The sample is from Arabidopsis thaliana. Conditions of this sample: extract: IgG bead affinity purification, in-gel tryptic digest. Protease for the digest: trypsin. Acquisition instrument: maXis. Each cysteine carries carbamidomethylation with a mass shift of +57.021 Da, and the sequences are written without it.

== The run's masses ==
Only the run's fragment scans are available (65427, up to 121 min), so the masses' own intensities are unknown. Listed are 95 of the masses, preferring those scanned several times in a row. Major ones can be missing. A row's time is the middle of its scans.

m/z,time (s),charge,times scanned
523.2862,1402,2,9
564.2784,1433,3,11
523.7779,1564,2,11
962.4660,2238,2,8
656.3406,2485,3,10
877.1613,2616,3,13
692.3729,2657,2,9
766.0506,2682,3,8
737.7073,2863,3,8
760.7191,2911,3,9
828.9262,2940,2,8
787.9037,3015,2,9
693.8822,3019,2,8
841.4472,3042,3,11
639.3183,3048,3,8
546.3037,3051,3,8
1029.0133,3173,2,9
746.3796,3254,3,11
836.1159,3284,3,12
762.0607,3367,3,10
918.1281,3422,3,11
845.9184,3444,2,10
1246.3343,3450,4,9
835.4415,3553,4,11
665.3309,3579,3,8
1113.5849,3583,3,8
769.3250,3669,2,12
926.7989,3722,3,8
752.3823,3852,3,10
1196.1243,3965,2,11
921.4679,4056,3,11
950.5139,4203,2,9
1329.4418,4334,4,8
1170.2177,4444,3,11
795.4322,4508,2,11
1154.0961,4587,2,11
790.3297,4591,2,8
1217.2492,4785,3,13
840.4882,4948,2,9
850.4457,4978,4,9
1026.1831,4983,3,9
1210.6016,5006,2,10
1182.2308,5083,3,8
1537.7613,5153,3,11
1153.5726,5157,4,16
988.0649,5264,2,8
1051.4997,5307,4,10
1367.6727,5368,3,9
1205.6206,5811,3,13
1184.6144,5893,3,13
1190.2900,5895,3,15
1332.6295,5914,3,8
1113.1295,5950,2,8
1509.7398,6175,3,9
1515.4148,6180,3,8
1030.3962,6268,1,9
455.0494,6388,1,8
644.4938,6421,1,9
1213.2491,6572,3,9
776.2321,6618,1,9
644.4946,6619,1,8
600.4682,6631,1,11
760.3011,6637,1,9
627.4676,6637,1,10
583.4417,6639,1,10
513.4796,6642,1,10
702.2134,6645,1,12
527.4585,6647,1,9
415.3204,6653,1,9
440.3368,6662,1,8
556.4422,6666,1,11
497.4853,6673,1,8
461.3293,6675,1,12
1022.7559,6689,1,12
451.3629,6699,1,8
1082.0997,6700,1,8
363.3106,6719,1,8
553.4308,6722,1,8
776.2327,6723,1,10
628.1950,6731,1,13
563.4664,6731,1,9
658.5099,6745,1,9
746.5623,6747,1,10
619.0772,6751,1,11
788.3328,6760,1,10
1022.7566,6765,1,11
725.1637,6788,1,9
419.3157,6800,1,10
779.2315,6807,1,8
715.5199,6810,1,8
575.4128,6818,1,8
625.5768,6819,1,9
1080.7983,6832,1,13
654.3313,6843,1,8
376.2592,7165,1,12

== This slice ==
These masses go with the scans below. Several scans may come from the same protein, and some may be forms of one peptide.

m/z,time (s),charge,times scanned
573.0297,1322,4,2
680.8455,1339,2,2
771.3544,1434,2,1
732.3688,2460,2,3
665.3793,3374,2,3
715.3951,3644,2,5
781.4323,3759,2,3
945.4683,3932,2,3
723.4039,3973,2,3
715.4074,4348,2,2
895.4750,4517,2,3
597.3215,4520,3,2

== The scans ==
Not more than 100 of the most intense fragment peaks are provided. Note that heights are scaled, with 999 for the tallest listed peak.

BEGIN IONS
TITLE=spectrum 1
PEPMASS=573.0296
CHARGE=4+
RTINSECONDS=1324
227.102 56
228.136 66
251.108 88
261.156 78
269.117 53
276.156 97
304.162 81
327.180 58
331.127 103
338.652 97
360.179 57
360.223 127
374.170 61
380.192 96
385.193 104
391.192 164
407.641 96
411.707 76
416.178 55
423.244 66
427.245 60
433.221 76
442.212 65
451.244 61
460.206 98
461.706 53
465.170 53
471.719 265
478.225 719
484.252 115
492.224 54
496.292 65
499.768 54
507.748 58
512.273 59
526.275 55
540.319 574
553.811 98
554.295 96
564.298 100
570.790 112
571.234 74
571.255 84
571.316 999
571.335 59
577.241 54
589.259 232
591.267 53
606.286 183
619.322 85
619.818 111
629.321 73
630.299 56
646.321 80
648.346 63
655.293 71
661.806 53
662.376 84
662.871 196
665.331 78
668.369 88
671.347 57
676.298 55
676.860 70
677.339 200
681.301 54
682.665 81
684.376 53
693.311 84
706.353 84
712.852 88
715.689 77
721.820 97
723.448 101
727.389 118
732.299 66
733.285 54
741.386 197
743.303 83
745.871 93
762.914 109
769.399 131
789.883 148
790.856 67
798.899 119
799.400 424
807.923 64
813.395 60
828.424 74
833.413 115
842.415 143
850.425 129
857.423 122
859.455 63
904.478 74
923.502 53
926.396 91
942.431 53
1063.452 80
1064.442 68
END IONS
Fragment matches: internal GGL 228.14, y2 304.16, internal DSQ 331.13, y6-NH3 2+ 338.65, y3-NH3 374.17, internal NNR 385.19, y3 391.19, y4 478.23, b10-H2O 2+ 554.30, y5-NH3 589.26, y5 606.29, y6-NH3 676.30, b13 2+ 676.86, y18 3+ 682.67, y6 693.31, y19 3+ 715.69, b14 2+ 741.39, b15 2+ 798.90, b16-H2O 2+ 833.41, b16 2+ 842.42
Matches:
- GSVNNRPFRPGGLEDSQSSER: 0.90
Protein: DExH-box ATP-dependent RNA helicase DExH11 (SKI2, F4JAA5)

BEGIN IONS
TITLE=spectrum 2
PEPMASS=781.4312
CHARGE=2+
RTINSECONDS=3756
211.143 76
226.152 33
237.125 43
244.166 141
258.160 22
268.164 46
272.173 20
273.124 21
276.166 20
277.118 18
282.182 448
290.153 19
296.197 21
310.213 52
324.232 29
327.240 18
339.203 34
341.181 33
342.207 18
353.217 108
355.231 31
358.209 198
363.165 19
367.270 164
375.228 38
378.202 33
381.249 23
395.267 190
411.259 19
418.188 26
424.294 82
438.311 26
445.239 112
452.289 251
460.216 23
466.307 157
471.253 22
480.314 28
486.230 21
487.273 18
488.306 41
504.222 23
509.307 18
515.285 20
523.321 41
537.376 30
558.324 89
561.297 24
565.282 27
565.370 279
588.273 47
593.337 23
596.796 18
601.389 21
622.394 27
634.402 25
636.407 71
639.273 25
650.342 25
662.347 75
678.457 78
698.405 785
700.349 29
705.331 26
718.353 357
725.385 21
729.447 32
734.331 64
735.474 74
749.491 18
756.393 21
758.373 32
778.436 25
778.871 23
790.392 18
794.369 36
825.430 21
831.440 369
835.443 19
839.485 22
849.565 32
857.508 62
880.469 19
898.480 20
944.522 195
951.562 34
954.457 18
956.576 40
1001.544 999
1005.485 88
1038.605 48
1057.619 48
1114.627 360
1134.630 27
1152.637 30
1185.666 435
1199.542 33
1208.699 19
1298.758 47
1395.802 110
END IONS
Fragment matches: b3 290.15, y3 375.23, y4 488.31, b6-H2O 588.27, y10 2+ 593.34, y5 601.39, y6 729.45, y7-H2O 839.49, y7 857.51, y8 956.58, y9 1057.62, y10 1185.67
Matches:
- AAFSQTVQQLLDLK: 0.90
Protein: DExH-box ATP-dependent RNA helicase DExH11 (SKI2, F4JAA5)

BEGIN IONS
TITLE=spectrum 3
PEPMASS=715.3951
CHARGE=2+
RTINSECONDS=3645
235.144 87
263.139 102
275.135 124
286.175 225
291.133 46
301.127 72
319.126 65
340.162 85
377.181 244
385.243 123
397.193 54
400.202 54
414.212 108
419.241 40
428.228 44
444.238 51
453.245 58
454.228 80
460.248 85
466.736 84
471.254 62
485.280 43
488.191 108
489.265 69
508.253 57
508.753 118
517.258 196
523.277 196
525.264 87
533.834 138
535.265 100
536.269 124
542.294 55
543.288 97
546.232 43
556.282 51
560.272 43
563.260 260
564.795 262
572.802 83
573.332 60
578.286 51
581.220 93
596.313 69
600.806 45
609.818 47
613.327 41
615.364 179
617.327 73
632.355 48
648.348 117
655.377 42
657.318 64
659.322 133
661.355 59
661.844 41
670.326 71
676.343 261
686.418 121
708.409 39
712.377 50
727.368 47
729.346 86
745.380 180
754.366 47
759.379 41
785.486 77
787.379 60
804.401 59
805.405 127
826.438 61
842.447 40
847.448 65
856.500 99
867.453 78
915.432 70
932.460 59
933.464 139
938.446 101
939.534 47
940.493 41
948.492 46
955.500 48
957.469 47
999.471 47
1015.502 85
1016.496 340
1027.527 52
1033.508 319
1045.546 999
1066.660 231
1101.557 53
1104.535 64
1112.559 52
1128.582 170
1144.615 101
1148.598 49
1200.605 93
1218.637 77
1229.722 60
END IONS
Fragment matches: b3 286.18, b4 385.24, y3 419.24, y8 2+ 523.28, y9 2+ 572.80, y5 661.36, y6 847.45, y7 948.49, y8-H2O 1027.53, y8 1045.55, y9 1144.62
Matches:
- SVVVPTWELPFR: 0.99
Protein: DExH-box ATP-dependent RNA helicase DExH11 (SKI2, F4JAA5)

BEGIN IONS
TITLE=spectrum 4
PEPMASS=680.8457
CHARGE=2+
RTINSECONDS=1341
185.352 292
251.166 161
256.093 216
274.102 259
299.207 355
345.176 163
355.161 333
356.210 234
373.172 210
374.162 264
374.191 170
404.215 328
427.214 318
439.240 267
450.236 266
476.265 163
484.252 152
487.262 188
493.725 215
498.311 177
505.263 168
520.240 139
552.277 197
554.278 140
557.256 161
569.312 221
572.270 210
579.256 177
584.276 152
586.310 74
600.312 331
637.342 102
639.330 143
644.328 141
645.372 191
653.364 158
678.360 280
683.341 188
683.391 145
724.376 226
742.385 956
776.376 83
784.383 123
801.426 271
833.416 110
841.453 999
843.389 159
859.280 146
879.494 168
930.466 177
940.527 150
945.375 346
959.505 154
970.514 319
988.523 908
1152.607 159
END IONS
Fragment matches: b3-H2O 256.09, b3 274.10, y4-NH3 345.18, b4-H2O 355.16, b4 373.17, b5 520.24, y6 600.31, y8-H2O 724.38, y8 742.39, y9 841.45, y10-H2O 970.51, y10 988.52
Matches:
- GESVFVAAHTSAGK: 0.90
Protein: DExH-box ATP-dependent RNA helicase DExH11 (SKI2, F4JAA5)

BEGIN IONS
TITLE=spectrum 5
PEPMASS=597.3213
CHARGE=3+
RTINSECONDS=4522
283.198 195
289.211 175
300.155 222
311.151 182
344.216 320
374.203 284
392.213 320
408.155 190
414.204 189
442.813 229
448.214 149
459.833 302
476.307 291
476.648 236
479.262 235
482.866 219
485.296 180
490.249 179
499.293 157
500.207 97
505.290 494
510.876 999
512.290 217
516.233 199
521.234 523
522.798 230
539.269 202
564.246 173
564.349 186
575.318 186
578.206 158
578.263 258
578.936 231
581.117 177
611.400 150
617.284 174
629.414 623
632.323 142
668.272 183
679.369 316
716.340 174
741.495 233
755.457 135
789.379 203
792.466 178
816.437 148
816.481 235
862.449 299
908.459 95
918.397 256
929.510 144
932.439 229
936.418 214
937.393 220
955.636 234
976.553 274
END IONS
Fragment matches: b3 300.16, y4-H2O 374.20, y4 392.21, y9-H2O 2+ 479.26, y5 505.29, b5 516.23, b7 716.34, y8 862.45
Matches:
- GLETDVTVLDEILSSAK: 0.90
Protein: DExH-box ATP-dependent RNA helicase DExH11 (SKI2, F4JAA5)

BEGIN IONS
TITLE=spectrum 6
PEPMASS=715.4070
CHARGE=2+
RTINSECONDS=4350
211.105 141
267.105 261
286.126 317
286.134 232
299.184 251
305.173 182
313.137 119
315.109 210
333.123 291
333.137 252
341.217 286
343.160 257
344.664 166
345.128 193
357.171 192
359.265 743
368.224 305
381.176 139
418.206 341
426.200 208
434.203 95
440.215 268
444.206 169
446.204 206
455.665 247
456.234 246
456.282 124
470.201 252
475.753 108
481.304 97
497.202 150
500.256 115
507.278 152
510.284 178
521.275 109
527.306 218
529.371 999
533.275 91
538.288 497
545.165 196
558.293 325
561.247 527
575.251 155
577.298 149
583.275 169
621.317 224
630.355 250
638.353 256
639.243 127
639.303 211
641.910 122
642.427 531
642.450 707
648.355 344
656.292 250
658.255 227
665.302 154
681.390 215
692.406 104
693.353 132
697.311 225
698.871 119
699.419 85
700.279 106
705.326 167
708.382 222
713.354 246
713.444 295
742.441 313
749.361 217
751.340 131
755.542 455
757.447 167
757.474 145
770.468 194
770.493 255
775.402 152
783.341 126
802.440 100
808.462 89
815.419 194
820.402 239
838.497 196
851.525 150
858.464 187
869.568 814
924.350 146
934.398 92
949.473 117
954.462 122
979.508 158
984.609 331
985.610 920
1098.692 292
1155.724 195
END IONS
Fragment matches: b4-H2O 315.11, b4 333.12, internal NLL 341.22, internal IDN 343.16, y3 359.27, b5 446.20, y5 529.37, y6 642.45, b7-NH3 658.26, y7 755.54, y8 869.57, y9 984.61
Matches:
- SGMGIDNLLGIVLK: 0.99
Protein: DExH-box ATP-dependent RNA helicase DExH11 (SKI2, F4JAA5)

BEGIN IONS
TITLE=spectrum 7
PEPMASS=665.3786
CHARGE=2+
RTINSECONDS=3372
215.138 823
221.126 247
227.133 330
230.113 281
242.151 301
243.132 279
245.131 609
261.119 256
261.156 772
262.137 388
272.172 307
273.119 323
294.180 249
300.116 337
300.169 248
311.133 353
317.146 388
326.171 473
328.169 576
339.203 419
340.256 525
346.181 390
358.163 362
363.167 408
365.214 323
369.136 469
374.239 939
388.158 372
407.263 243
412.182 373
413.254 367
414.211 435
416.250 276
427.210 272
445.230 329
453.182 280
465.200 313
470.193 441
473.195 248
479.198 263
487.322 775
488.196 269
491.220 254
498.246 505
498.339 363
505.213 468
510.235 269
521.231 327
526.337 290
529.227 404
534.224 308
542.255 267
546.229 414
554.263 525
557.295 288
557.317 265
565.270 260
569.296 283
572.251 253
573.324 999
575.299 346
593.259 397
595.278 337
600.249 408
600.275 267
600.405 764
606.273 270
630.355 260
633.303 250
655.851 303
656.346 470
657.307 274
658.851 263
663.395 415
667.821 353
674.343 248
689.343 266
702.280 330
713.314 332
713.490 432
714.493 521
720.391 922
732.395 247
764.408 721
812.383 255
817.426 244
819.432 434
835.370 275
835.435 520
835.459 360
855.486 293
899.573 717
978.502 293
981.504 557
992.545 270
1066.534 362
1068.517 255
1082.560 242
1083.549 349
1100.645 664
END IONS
Fragment matches: b3 230.11, y2 261.16, b4 317.15, y3 374.24, y4 487.32, y5 600.41, y6 713.49, y7 899.57, y9 1100.65
Matches:
- SAASNWLLLINK: 0.99
Protein: DExH-box ATP-dependent RNA helicase DExH11 (SKI2, F4JAA5)

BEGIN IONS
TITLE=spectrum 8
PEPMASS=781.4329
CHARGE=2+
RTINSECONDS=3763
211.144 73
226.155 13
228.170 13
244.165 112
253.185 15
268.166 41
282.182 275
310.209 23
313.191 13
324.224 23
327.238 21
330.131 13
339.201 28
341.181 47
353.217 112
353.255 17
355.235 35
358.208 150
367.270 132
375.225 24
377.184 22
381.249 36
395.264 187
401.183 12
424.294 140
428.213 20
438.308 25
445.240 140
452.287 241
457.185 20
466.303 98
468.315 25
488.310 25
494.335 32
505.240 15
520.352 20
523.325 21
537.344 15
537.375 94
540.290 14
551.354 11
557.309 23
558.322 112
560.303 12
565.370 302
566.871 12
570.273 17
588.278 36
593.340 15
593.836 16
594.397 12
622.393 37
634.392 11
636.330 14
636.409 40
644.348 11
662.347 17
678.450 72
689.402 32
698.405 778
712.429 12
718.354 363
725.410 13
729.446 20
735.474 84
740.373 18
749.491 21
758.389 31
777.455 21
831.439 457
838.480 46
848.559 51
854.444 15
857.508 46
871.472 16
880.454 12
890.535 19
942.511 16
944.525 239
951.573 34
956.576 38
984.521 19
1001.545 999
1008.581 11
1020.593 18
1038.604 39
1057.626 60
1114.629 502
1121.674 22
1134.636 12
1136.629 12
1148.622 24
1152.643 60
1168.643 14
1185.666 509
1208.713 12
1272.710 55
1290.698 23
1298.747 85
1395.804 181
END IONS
Same precursor as scan 2 and at about the same time. Recurring here: that scan's y3, y4, y6, y7, y8, y9, y10 and y10 2+.
Fragment matches: y3 375.23, b4 377.18, y4 488.31, b5 505.24, b6-H2O 588.28, y10 2+ 593.34, y10 2+ 13C 593.84, y6-NH3 712.43, y6 729.45, y7 857.51, y8 956.58, y9 1057.63, y10-NH3 1168.64, y10 1185.67, y11 1272.71
Matches:
- AAFSQTVQQLLDLK: 0.90
Protein: DExH-box ATP-dependent RNA helicase DExH11 (SKI2, F4JAA5)

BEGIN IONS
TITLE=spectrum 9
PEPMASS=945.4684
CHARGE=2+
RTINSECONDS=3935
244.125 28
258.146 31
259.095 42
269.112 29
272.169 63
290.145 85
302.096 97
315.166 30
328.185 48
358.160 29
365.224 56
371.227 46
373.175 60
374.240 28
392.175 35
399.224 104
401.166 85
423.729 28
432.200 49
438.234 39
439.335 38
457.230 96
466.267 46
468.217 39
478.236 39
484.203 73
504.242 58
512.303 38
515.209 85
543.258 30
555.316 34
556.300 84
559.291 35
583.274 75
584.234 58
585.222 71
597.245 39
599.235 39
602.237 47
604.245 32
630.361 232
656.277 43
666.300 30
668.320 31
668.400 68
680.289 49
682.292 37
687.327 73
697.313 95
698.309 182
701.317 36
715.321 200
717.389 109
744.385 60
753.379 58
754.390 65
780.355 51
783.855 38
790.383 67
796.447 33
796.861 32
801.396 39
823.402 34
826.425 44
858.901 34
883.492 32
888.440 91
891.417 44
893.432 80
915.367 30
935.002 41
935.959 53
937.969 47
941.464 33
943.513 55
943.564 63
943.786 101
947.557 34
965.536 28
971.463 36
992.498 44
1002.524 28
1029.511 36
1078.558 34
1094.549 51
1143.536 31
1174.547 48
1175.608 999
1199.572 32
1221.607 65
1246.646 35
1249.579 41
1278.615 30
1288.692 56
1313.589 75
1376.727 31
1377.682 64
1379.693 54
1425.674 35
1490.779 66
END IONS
Fragment matches: b3 302.10, internal NSL 315.17, y3 365.22, b4 401.17, b5 515.21, b6-H2O 584.23, b6-NH3 585.22, b6 602.24, y6 630.36, a7 687.33, b7-H2O 697.31, b7-NH3 698.31, b7 715.32, y7 717.39, y10 1078.56, y11 1175.61, y12 1288.69
Matches:
- DDAVNSLPDFVSPPAFAK: 0.99
Protein: a variant or close relative of DExH-box ATP-dependent RNA helicase DExH11 (SKI2, F4JAA5)

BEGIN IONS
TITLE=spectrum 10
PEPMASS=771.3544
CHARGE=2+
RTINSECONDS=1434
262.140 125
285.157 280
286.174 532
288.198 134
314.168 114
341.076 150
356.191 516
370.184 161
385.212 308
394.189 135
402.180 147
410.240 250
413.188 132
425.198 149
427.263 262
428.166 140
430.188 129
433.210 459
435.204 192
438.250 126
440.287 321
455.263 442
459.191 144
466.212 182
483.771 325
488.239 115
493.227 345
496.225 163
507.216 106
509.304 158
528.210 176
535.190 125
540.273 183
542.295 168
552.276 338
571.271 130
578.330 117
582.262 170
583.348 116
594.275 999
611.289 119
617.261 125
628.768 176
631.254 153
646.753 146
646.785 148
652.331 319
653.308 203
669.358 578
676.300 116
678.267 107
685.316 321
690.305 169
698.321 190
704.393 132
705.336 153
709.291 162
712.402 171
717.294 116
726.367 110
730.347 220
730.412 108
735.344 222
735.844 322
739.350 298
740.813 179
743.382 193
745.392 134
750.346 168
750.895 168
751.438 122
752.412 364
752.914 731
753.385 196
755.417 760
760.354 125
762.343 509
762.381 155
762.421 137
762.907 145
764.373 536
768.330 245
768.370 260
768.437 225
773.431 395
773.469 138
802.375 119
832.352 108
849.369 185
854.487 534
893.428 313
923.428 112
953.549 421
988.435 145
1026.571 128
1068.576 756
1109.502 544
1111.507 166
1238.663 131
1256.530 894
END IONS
Fragment matches: y2 262.14, b3 286.17, b4 433.21, y5 493.23, y6 594.28, y12 2+ 628.77, y13-H2O 2+ 676.30, y13 2+ 685.32, precursor-CH4SO 2+ 739.35, precursor-H2O 2+ 762.34, y8 764.37, b8 849.37, y9 893.43, y11 1109.50, y12 1256.53
Matches:
- TAIM(ox)SEEAVTGSSDK: 0.99
Protein: DExH-box ATP-dependent RNA helicase DExH11 (SKI2, F4JAA5)

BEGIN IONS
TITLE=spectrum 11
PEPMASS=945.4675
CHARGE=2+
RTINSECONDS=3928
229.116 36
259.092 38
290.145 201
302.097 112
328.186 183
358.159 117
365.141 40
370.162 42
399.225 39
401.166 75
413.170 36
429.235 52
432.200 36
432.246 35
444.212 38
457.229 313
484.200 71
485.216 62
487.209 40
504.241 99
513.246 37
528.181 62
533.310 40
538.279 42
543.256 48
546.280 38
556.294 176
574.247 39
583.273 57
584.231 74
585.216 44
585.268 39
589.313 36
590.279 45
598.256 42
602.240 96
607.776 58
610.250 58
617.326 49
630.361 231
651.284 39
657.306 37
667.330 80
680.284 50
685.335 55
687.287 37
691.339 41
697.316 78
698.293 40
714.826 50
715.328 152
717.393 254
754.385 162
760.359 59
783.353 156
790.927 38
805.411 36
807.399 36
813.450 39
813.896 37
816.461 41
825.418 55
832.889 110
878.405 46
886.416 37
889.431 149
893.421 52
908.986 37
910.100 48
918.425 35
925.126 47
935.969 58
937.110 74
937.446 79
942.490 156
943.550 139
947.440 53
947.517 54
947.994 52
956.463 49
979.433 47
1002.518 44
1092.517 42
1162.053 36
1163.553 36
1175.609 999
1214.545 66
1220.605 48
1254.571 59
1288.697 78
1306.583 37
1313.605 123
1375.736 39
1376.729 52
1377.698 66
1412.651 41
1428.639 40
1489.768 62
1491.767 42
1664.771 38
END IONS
The same precursor as scan 9 and at about the same time. The peaks in common include that scan's b3, b4, b6, b7, y6, y7, y11 and y12.
Fragment matches: b3 302.10, b4 401.17, y5 533.31, a6 574.25, b6-H2O 584.23, b6-NH3 585.22, b6 602.24, y6 630.36, b7-H2O 697.32, b7-NH3 698.29, b7 715.33, y7 717.39, y8 816.46, y11 1175.61, y12 1288.70, y13 1375.74, y13 13C 1376.73, y14 1489.77
Matches:
- DDAVNSLPDFVSPPAFAK: 0.99
Protein: a variant or close relative of DExH-box ATP-dependent RNA helicase DExH11 (SKI2, F4JAA5)

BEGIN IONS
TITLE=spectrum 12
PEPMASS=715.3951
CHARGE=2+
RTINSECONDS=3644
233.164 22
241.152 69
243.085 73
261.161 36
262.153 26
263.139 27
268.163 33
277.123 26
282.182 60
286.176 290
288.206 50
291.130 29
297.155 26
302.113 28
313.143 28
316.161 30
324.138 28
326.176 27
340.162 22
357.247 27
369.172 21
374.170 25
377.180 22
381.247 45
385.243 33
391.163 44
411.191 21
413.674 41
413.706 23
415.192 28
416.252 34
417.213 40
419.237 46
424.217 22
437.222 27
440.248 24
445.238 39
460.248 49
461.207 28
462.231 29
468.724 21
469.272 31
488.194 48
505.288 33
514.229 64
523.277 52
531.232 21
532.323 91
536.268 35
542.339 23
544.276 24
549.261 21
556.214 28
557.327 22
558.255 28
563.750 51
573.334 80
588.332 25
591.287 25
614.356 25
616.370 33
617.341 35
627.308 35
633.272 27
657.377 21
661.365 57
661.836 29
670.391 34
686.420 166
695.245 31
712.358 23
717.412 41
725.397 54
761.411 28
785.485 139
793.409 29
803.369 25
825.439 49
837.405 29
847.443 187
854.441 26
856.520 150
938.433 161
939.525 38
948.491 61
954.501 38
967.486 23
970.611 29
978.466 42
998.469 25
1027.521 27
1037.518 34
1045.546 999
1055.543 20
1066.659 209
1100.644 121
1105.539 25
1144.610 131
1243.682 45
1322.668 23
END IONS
The same precursor as scan 3 and at about the same time. The peaks in common include that scan's b4, y3, y5, y6, y7, y8, y8 2+ and y9.
Fragment matches: b3-H2O 268.16, b3 286.18, a4 357.25, b4 385.24, y3 419.24, internal PTWE 514.23, y8 2+ 523.28, y4 532.32, internal PTWEL 627.31, y5 661.37, y6 847.44, y7 948.49, y8 1045.55, y9 1144.61, y10 1243.68
Matches:
- SVVVPTWELPFR: 0.99
Protein: DExH-box ATP-dependent RNA helicase DExH11 (SKI2, F4JAA5)

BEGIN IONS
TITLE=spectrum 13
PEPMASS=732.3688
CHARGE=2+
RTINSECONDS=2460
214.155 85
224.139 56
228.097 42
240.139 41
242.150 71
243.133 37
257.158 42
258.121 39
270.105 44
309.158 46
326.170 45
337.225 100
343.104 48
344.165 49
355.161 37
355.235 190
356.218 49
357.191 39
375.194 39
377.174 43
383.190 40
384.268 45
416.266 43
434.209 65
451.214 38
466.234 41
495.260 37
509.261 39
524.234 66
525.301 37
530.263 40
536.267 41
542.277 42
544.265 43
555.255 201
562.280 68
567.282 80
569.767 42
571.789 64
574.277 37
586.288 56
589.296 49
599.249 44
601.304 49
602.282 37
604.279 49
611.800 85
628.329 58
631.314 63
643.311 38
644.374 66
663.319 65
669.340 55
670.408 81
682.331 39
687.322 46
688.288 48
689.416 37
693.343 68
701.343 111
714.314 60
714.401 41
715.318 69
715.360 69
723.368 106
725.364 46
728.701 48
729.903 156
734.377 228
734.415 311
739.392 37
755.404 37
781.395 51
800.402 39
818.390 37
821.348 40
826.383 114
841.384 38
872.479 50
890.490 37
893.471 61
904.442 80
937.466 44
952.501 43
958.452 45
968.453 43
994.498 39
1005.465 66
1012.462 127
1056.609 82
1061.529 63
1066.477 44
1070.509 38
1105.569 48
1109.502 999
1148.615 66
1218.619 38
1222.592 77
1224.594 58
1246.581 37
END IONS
Fragment matches: a2 214.16, b2-H2O 224.14, b2 242.15, b3-H2O 337.23, b3 355.24, y10 2+ 555.26, y5 562.28, y11 2+ 611.80, y6 663.32, precursor-H2O 2+ 723.37, y7 826.38, y9 1012.46, y10 1109.50, y11 1222.59
Matches:
- QLLPGEYTQMAGR: 0.99
Protein: DExH-box ATP-dependent RNA helicase DExH11 (SKI2, F4JAA5)

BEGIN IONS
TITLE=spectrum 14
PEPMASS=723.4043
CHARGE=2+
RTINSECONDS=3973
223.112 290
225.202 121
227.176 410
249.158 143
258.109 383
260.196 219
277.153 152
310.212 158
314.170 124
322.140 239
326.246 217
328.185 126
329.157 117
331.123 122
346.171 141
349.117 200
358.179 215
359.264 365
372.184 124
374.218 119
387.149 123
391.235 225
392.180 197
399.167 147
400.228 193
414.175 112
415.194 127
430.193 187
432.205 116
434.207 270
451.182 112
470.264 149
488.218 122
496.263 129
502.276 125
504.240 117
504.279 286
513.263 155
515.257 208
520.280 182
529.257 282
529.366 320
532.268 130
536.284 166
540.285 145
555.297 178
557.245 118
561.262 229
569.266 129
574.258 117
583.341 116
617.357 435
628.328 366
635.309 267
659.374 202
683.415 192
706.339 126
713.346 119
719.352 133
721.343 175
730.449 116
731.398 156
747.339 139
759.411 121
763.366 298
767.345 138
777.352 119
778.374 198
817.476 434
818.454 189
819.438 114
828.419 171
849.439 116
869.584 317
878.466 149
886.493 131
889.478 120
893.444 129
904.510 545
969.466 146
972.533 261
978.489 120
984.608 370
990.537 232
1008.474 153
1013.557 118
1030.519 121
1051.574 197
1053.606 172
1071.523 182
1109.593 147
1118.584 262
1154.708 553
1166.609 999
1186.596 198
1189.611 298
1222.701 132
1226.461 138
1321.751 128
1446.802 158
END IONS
Against scan 6, the neutral mass is about 15.99 Da heavier. Shared peaks include that scan's y3, y5, y8 and y9. Shifted by that mass: scan 6's b4 to 349.12.
Fragment matches: y2 260.20, b4 349.12, y3 359.26, y5 529.37, y8 869.58, y9 984.61, y11 1154.71, b12 1186.60
Matches:
- SGM(ox)GIDNLLGIVLK: 0.90
Protein: DExH-box ATP-dependent RNA helicase DExH11 (SKI2, F4JAA5)

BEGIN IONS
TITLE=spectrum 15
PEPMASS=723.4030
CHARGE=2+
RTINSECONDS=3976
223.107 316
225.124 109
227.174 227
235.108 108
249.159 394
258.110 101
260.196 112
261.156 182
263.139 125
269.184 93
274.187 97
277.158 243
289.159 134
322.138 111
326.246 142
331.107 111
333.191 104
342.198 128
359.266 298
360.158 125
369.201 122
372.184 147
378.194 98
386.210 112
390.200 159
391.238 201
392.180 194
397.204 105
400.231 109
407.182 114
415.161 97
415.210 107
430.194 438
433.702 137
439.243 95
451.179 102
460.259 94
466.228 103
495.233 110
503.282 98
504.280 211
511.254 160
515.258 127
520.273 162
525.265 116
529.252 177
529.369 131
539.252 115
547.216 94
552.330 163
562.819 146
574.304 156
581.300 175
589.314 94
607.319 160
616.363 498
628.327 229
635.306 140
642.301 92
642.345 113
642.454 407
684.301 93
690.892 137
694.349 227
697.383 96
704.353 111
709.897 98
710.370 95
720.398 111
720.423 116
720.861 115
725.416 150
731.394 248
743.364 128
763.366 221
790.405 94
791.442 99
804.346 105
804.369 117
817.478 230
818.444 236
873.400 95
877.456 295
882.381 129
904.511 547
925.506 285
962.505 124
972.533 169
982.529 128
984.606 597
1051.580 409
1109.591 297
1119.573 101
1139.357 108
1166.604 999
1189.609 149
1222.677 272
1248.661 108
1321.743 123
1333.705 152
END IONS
The same precursor as scan 14 and at about the same time. Recurring here: that scan's y2, y3, y5 and y9.
Fragment matches: y2 260.20, b4-H2O 331.11, y3 359.27, y5 529.37, y6 642.45, b8 804.35, y9 984.61
Matches:
- SGM(ox)GIDNLLGIVLK: 0.90
Protein: DExH-box ATP-dependent RNA helicase DExH11 (SKI2, F4JAA5)

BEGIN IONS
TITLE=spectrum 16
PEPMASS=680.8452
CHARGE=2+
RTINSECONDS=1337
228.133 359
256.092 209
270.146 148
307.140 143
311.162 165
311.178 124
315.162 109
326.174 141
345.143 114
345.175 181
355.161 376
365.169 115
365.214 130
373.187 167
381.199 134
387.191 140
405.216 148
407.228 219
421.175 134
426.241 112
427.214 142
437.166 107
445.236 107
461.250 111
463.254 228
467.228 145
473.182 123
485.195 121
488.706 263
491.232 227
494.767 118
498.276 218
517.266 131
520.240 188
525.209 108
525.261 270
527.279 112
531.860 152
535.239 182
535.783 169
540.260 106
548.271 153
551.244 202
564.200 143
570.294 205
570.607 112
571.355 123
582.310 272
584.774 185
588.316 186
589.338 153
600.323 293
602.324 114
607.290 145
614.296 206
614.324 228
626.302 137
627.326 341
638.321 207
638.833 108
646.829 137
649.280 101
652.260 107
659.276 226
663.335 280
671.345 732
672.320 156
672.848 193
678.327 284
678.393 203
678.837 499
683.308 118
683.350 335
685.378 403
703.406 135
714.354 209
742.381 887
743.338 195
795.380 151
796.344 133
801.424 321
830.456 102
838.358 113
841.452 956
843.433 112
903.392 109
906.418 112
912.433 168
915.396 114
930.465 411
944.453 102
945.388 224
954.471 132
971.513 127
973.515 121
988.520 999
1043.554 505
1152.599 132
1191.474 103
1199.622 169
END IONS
Same precursor as scan 4 and at about the same time. Recurring here: scan 4's b5, y8, y9 and y10.
Fragment matches: b3-H2O 256.09, y4-NH3 345.18, b4-H2O 355.16, y5-H2O 445.24, y5 463.25, y10 2+ 494.77, b5 520.24, y11-NH3 2+ 535.78, y7 671.35, precursor-NH3 2+ 672.32, y8 742.38, y9 841.45, y10 988.52
Matches:
- GESVFVAAHTSAGK: 0.90
Protein: DExH-box ATP-dependent RNA helicase DExH11 (SKI2, F4JAA5)

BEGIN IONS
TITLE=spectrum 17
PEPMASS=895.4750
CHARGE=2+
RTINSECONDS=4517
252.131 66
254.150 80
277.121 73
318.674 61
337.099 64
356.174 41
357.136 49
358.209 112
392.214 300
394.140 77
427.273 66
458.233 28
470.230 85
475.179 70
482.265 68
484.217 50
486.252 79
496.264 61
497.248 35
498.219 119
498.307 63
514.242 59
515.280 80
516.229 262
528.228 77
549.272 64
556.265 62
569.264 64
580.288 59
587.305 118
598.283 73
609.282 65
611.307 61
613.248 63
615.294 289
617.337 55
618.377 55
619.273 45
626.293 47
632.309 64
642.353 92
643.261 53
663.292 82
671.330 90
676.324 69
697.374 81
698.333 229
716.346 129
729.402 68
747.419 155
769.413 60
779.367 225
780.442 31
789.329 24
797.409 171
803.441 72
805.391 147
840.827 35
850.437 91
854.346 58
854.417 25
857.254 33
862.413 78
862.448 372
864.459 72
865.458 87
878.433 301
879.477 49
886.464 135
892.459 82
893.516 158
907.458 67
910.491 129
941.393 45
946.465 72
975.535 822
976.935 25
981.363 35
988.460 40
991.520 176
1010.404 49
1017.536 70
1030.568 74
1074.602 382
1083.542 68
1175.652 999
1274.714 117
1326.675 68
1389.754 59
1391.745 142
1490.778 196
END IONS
The same neutral mass as scan 5, in a different charge state and at about the same time. Recurring here: that scan's b5, b7, y4 and y8.
Fragment matches: y4 392.21, b5-H2O 498.22, b5 516.23, a6 587.31, b6 615.29, y6 618.38, b7-H2O 698.33, b7 716.35, y7-H2O 729.40, y7 747.42, b8-H2O 797.41, y8 862.45, precursor-H2O 2+ 886.46, b9-H2O 910.49, y9 975.54, y10 1074.60, y11 1175.65, y12 1274.71, y13 1389.75, y14 1490.78
Matches:
- GLETDVTVLDEILSSAK: 0.99
Protein: DExH-box ATP-dependent RNA helicase DExH11 (SKI2, F4JAA5)

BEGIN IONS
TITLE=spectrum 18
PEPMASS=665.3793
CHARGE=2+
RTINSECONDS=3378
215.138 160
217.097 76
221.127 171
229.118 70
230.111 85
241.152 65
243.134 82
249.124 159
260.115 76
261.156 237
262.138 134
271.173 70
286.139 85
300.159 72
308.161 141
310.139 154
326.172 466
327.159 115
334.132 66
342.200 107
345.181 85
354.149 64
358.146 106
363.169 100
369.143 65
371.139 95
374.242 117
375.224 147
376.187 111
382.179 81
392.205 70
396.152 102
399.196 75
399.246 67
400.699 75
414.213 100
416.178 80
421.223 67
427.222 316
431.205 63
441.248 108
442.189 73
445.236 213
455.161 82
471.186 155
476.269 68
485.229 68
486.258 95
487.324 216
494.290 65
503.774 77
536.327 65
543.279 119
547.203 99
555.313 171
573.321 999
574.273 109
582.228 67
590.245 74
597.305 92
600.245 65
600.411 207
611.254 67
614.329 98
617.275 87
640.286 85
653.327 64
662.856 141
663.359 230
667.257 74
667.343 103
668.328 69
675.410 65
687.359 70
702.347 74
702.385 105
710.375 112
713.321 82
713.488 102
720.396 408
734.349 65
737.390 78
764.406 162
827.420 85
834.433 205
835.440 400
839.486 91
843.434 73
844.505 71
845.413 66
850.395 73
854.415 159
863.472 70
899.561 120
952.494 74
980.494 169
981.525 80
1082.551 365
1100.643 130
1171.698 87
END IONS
The same precursor as scan 7 and at about the same time. The peaks in common include scan 7's b3, y2, y3, y4, y5, y6, y7 and y9.
Fragment matches: b3 230.11, y2 261.16, y3 374.24, y4 487.32, b6-NH3 600.25, y5 600.41, b6 617.28, b7-NH3 713.32, y6 713.49, b8 843.43, y7 899.56, y9 1100.64, y10 1171.70
Matches:
- SAASNWLLLINK: 0.90
Protein: DExH-box ATP-dependent RNA helicase DExH11 (SKI2, F4JAA5)

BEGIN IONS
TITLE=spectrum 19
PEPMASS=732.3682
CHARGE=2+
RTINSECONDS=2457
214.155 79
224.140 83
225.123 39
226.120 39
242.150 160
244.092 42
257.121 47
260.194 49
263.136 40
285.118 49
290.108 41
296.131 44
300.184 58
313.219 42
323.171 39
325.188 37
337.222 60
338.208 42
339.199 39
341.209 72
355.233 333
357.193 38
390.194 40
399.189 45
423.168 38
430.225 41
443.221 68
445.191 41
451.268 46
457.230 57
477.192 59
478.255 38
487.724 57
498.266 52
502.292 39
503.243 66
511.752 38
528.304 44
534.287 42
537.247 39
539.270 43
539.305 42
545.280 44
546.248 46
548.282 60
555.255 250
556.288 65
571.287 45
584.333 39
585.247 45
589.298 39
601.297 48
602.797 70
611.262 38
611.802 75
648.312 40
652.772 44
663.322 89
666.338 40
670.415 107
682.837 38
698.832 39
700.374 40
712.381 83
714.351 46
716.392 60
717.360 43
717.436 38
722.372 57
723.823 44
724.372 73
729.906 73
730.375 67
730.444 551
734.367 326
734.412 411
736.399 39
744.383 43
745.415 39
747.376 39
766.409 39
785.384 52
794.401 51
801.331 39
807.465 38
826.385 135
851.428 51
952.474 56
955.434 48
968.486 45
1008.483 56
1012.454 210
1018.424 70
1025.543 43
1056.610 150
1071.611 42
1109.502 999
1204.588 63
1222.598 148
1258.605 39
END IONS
Same precursor as scan 13 and at about the same time. The peaks in common include scan 13's b3, y6, y7, y9, y10, y10 2+, y11 and y11 2+.
Fragment matches: a2 214.16, b2-H2O 224.14, b2-NH3 225.12, b2 242.15, b3-H2O 337.22, b3-NH3 338.21, b3 355.23, y10-H2O 2+ 546.25, y10 2+ 555.26, y11-H2O 2+ 602.80, y11 2+ 611.80, y6 663.32, y7 826.39, y8 955.43, y9 1012.45, y10 1109.50, y11-H2O 1204.59, y11 1222.60
Matches:
- QLLPGEYTQMAGR: 0.99
Protein: DExH-box ATP-dependent RNA helicase DExH11 (SKI2, F4JAA5)

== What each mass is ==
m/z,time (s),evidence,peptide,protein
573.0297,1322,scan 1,GSVNNRPFRPGGLEDSQSSER,SKI2
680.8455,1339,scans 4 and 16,GESVFVAAHTSAGK,SKI2
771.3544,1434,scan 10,TAIM(ox)SEEAVTGSSDK,SKI2
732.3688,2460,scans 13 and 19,QLLPGEYTQMAGR,SKI2
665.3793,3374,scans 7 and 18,SAASNWLLLINK,SKI2
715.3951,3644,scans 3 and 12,SVVVPTWELPFR,SKI2
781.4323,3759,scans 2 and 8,AAFSQTVQQLLDLK,SKI2
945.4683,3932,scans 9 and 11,DDAVNSLPDFVSPPAFAK,a variant or close relative of SKI2
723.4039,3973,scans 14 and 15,SGM(ox)GIDNLLGIVLK,SKI2
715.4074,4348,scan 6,SGMGIDNLLGIVLK,SKI2
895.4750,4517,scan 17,GLETDVTVLDEILSSAK,SKI2
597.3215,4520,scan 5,GLETDVTVLDEILSSAK,SKI2

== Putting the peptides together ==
- Scans 1, 2, 3, 4, 5, 6, 7, 8, 9, 10, 11, 12, 13, 14, 15, 16, 17, 18 and 19: 10 peptides of DExH-box ATP-dependent RNA helicase DExH11 (SKI2, F4JAA5) or of its close relatives.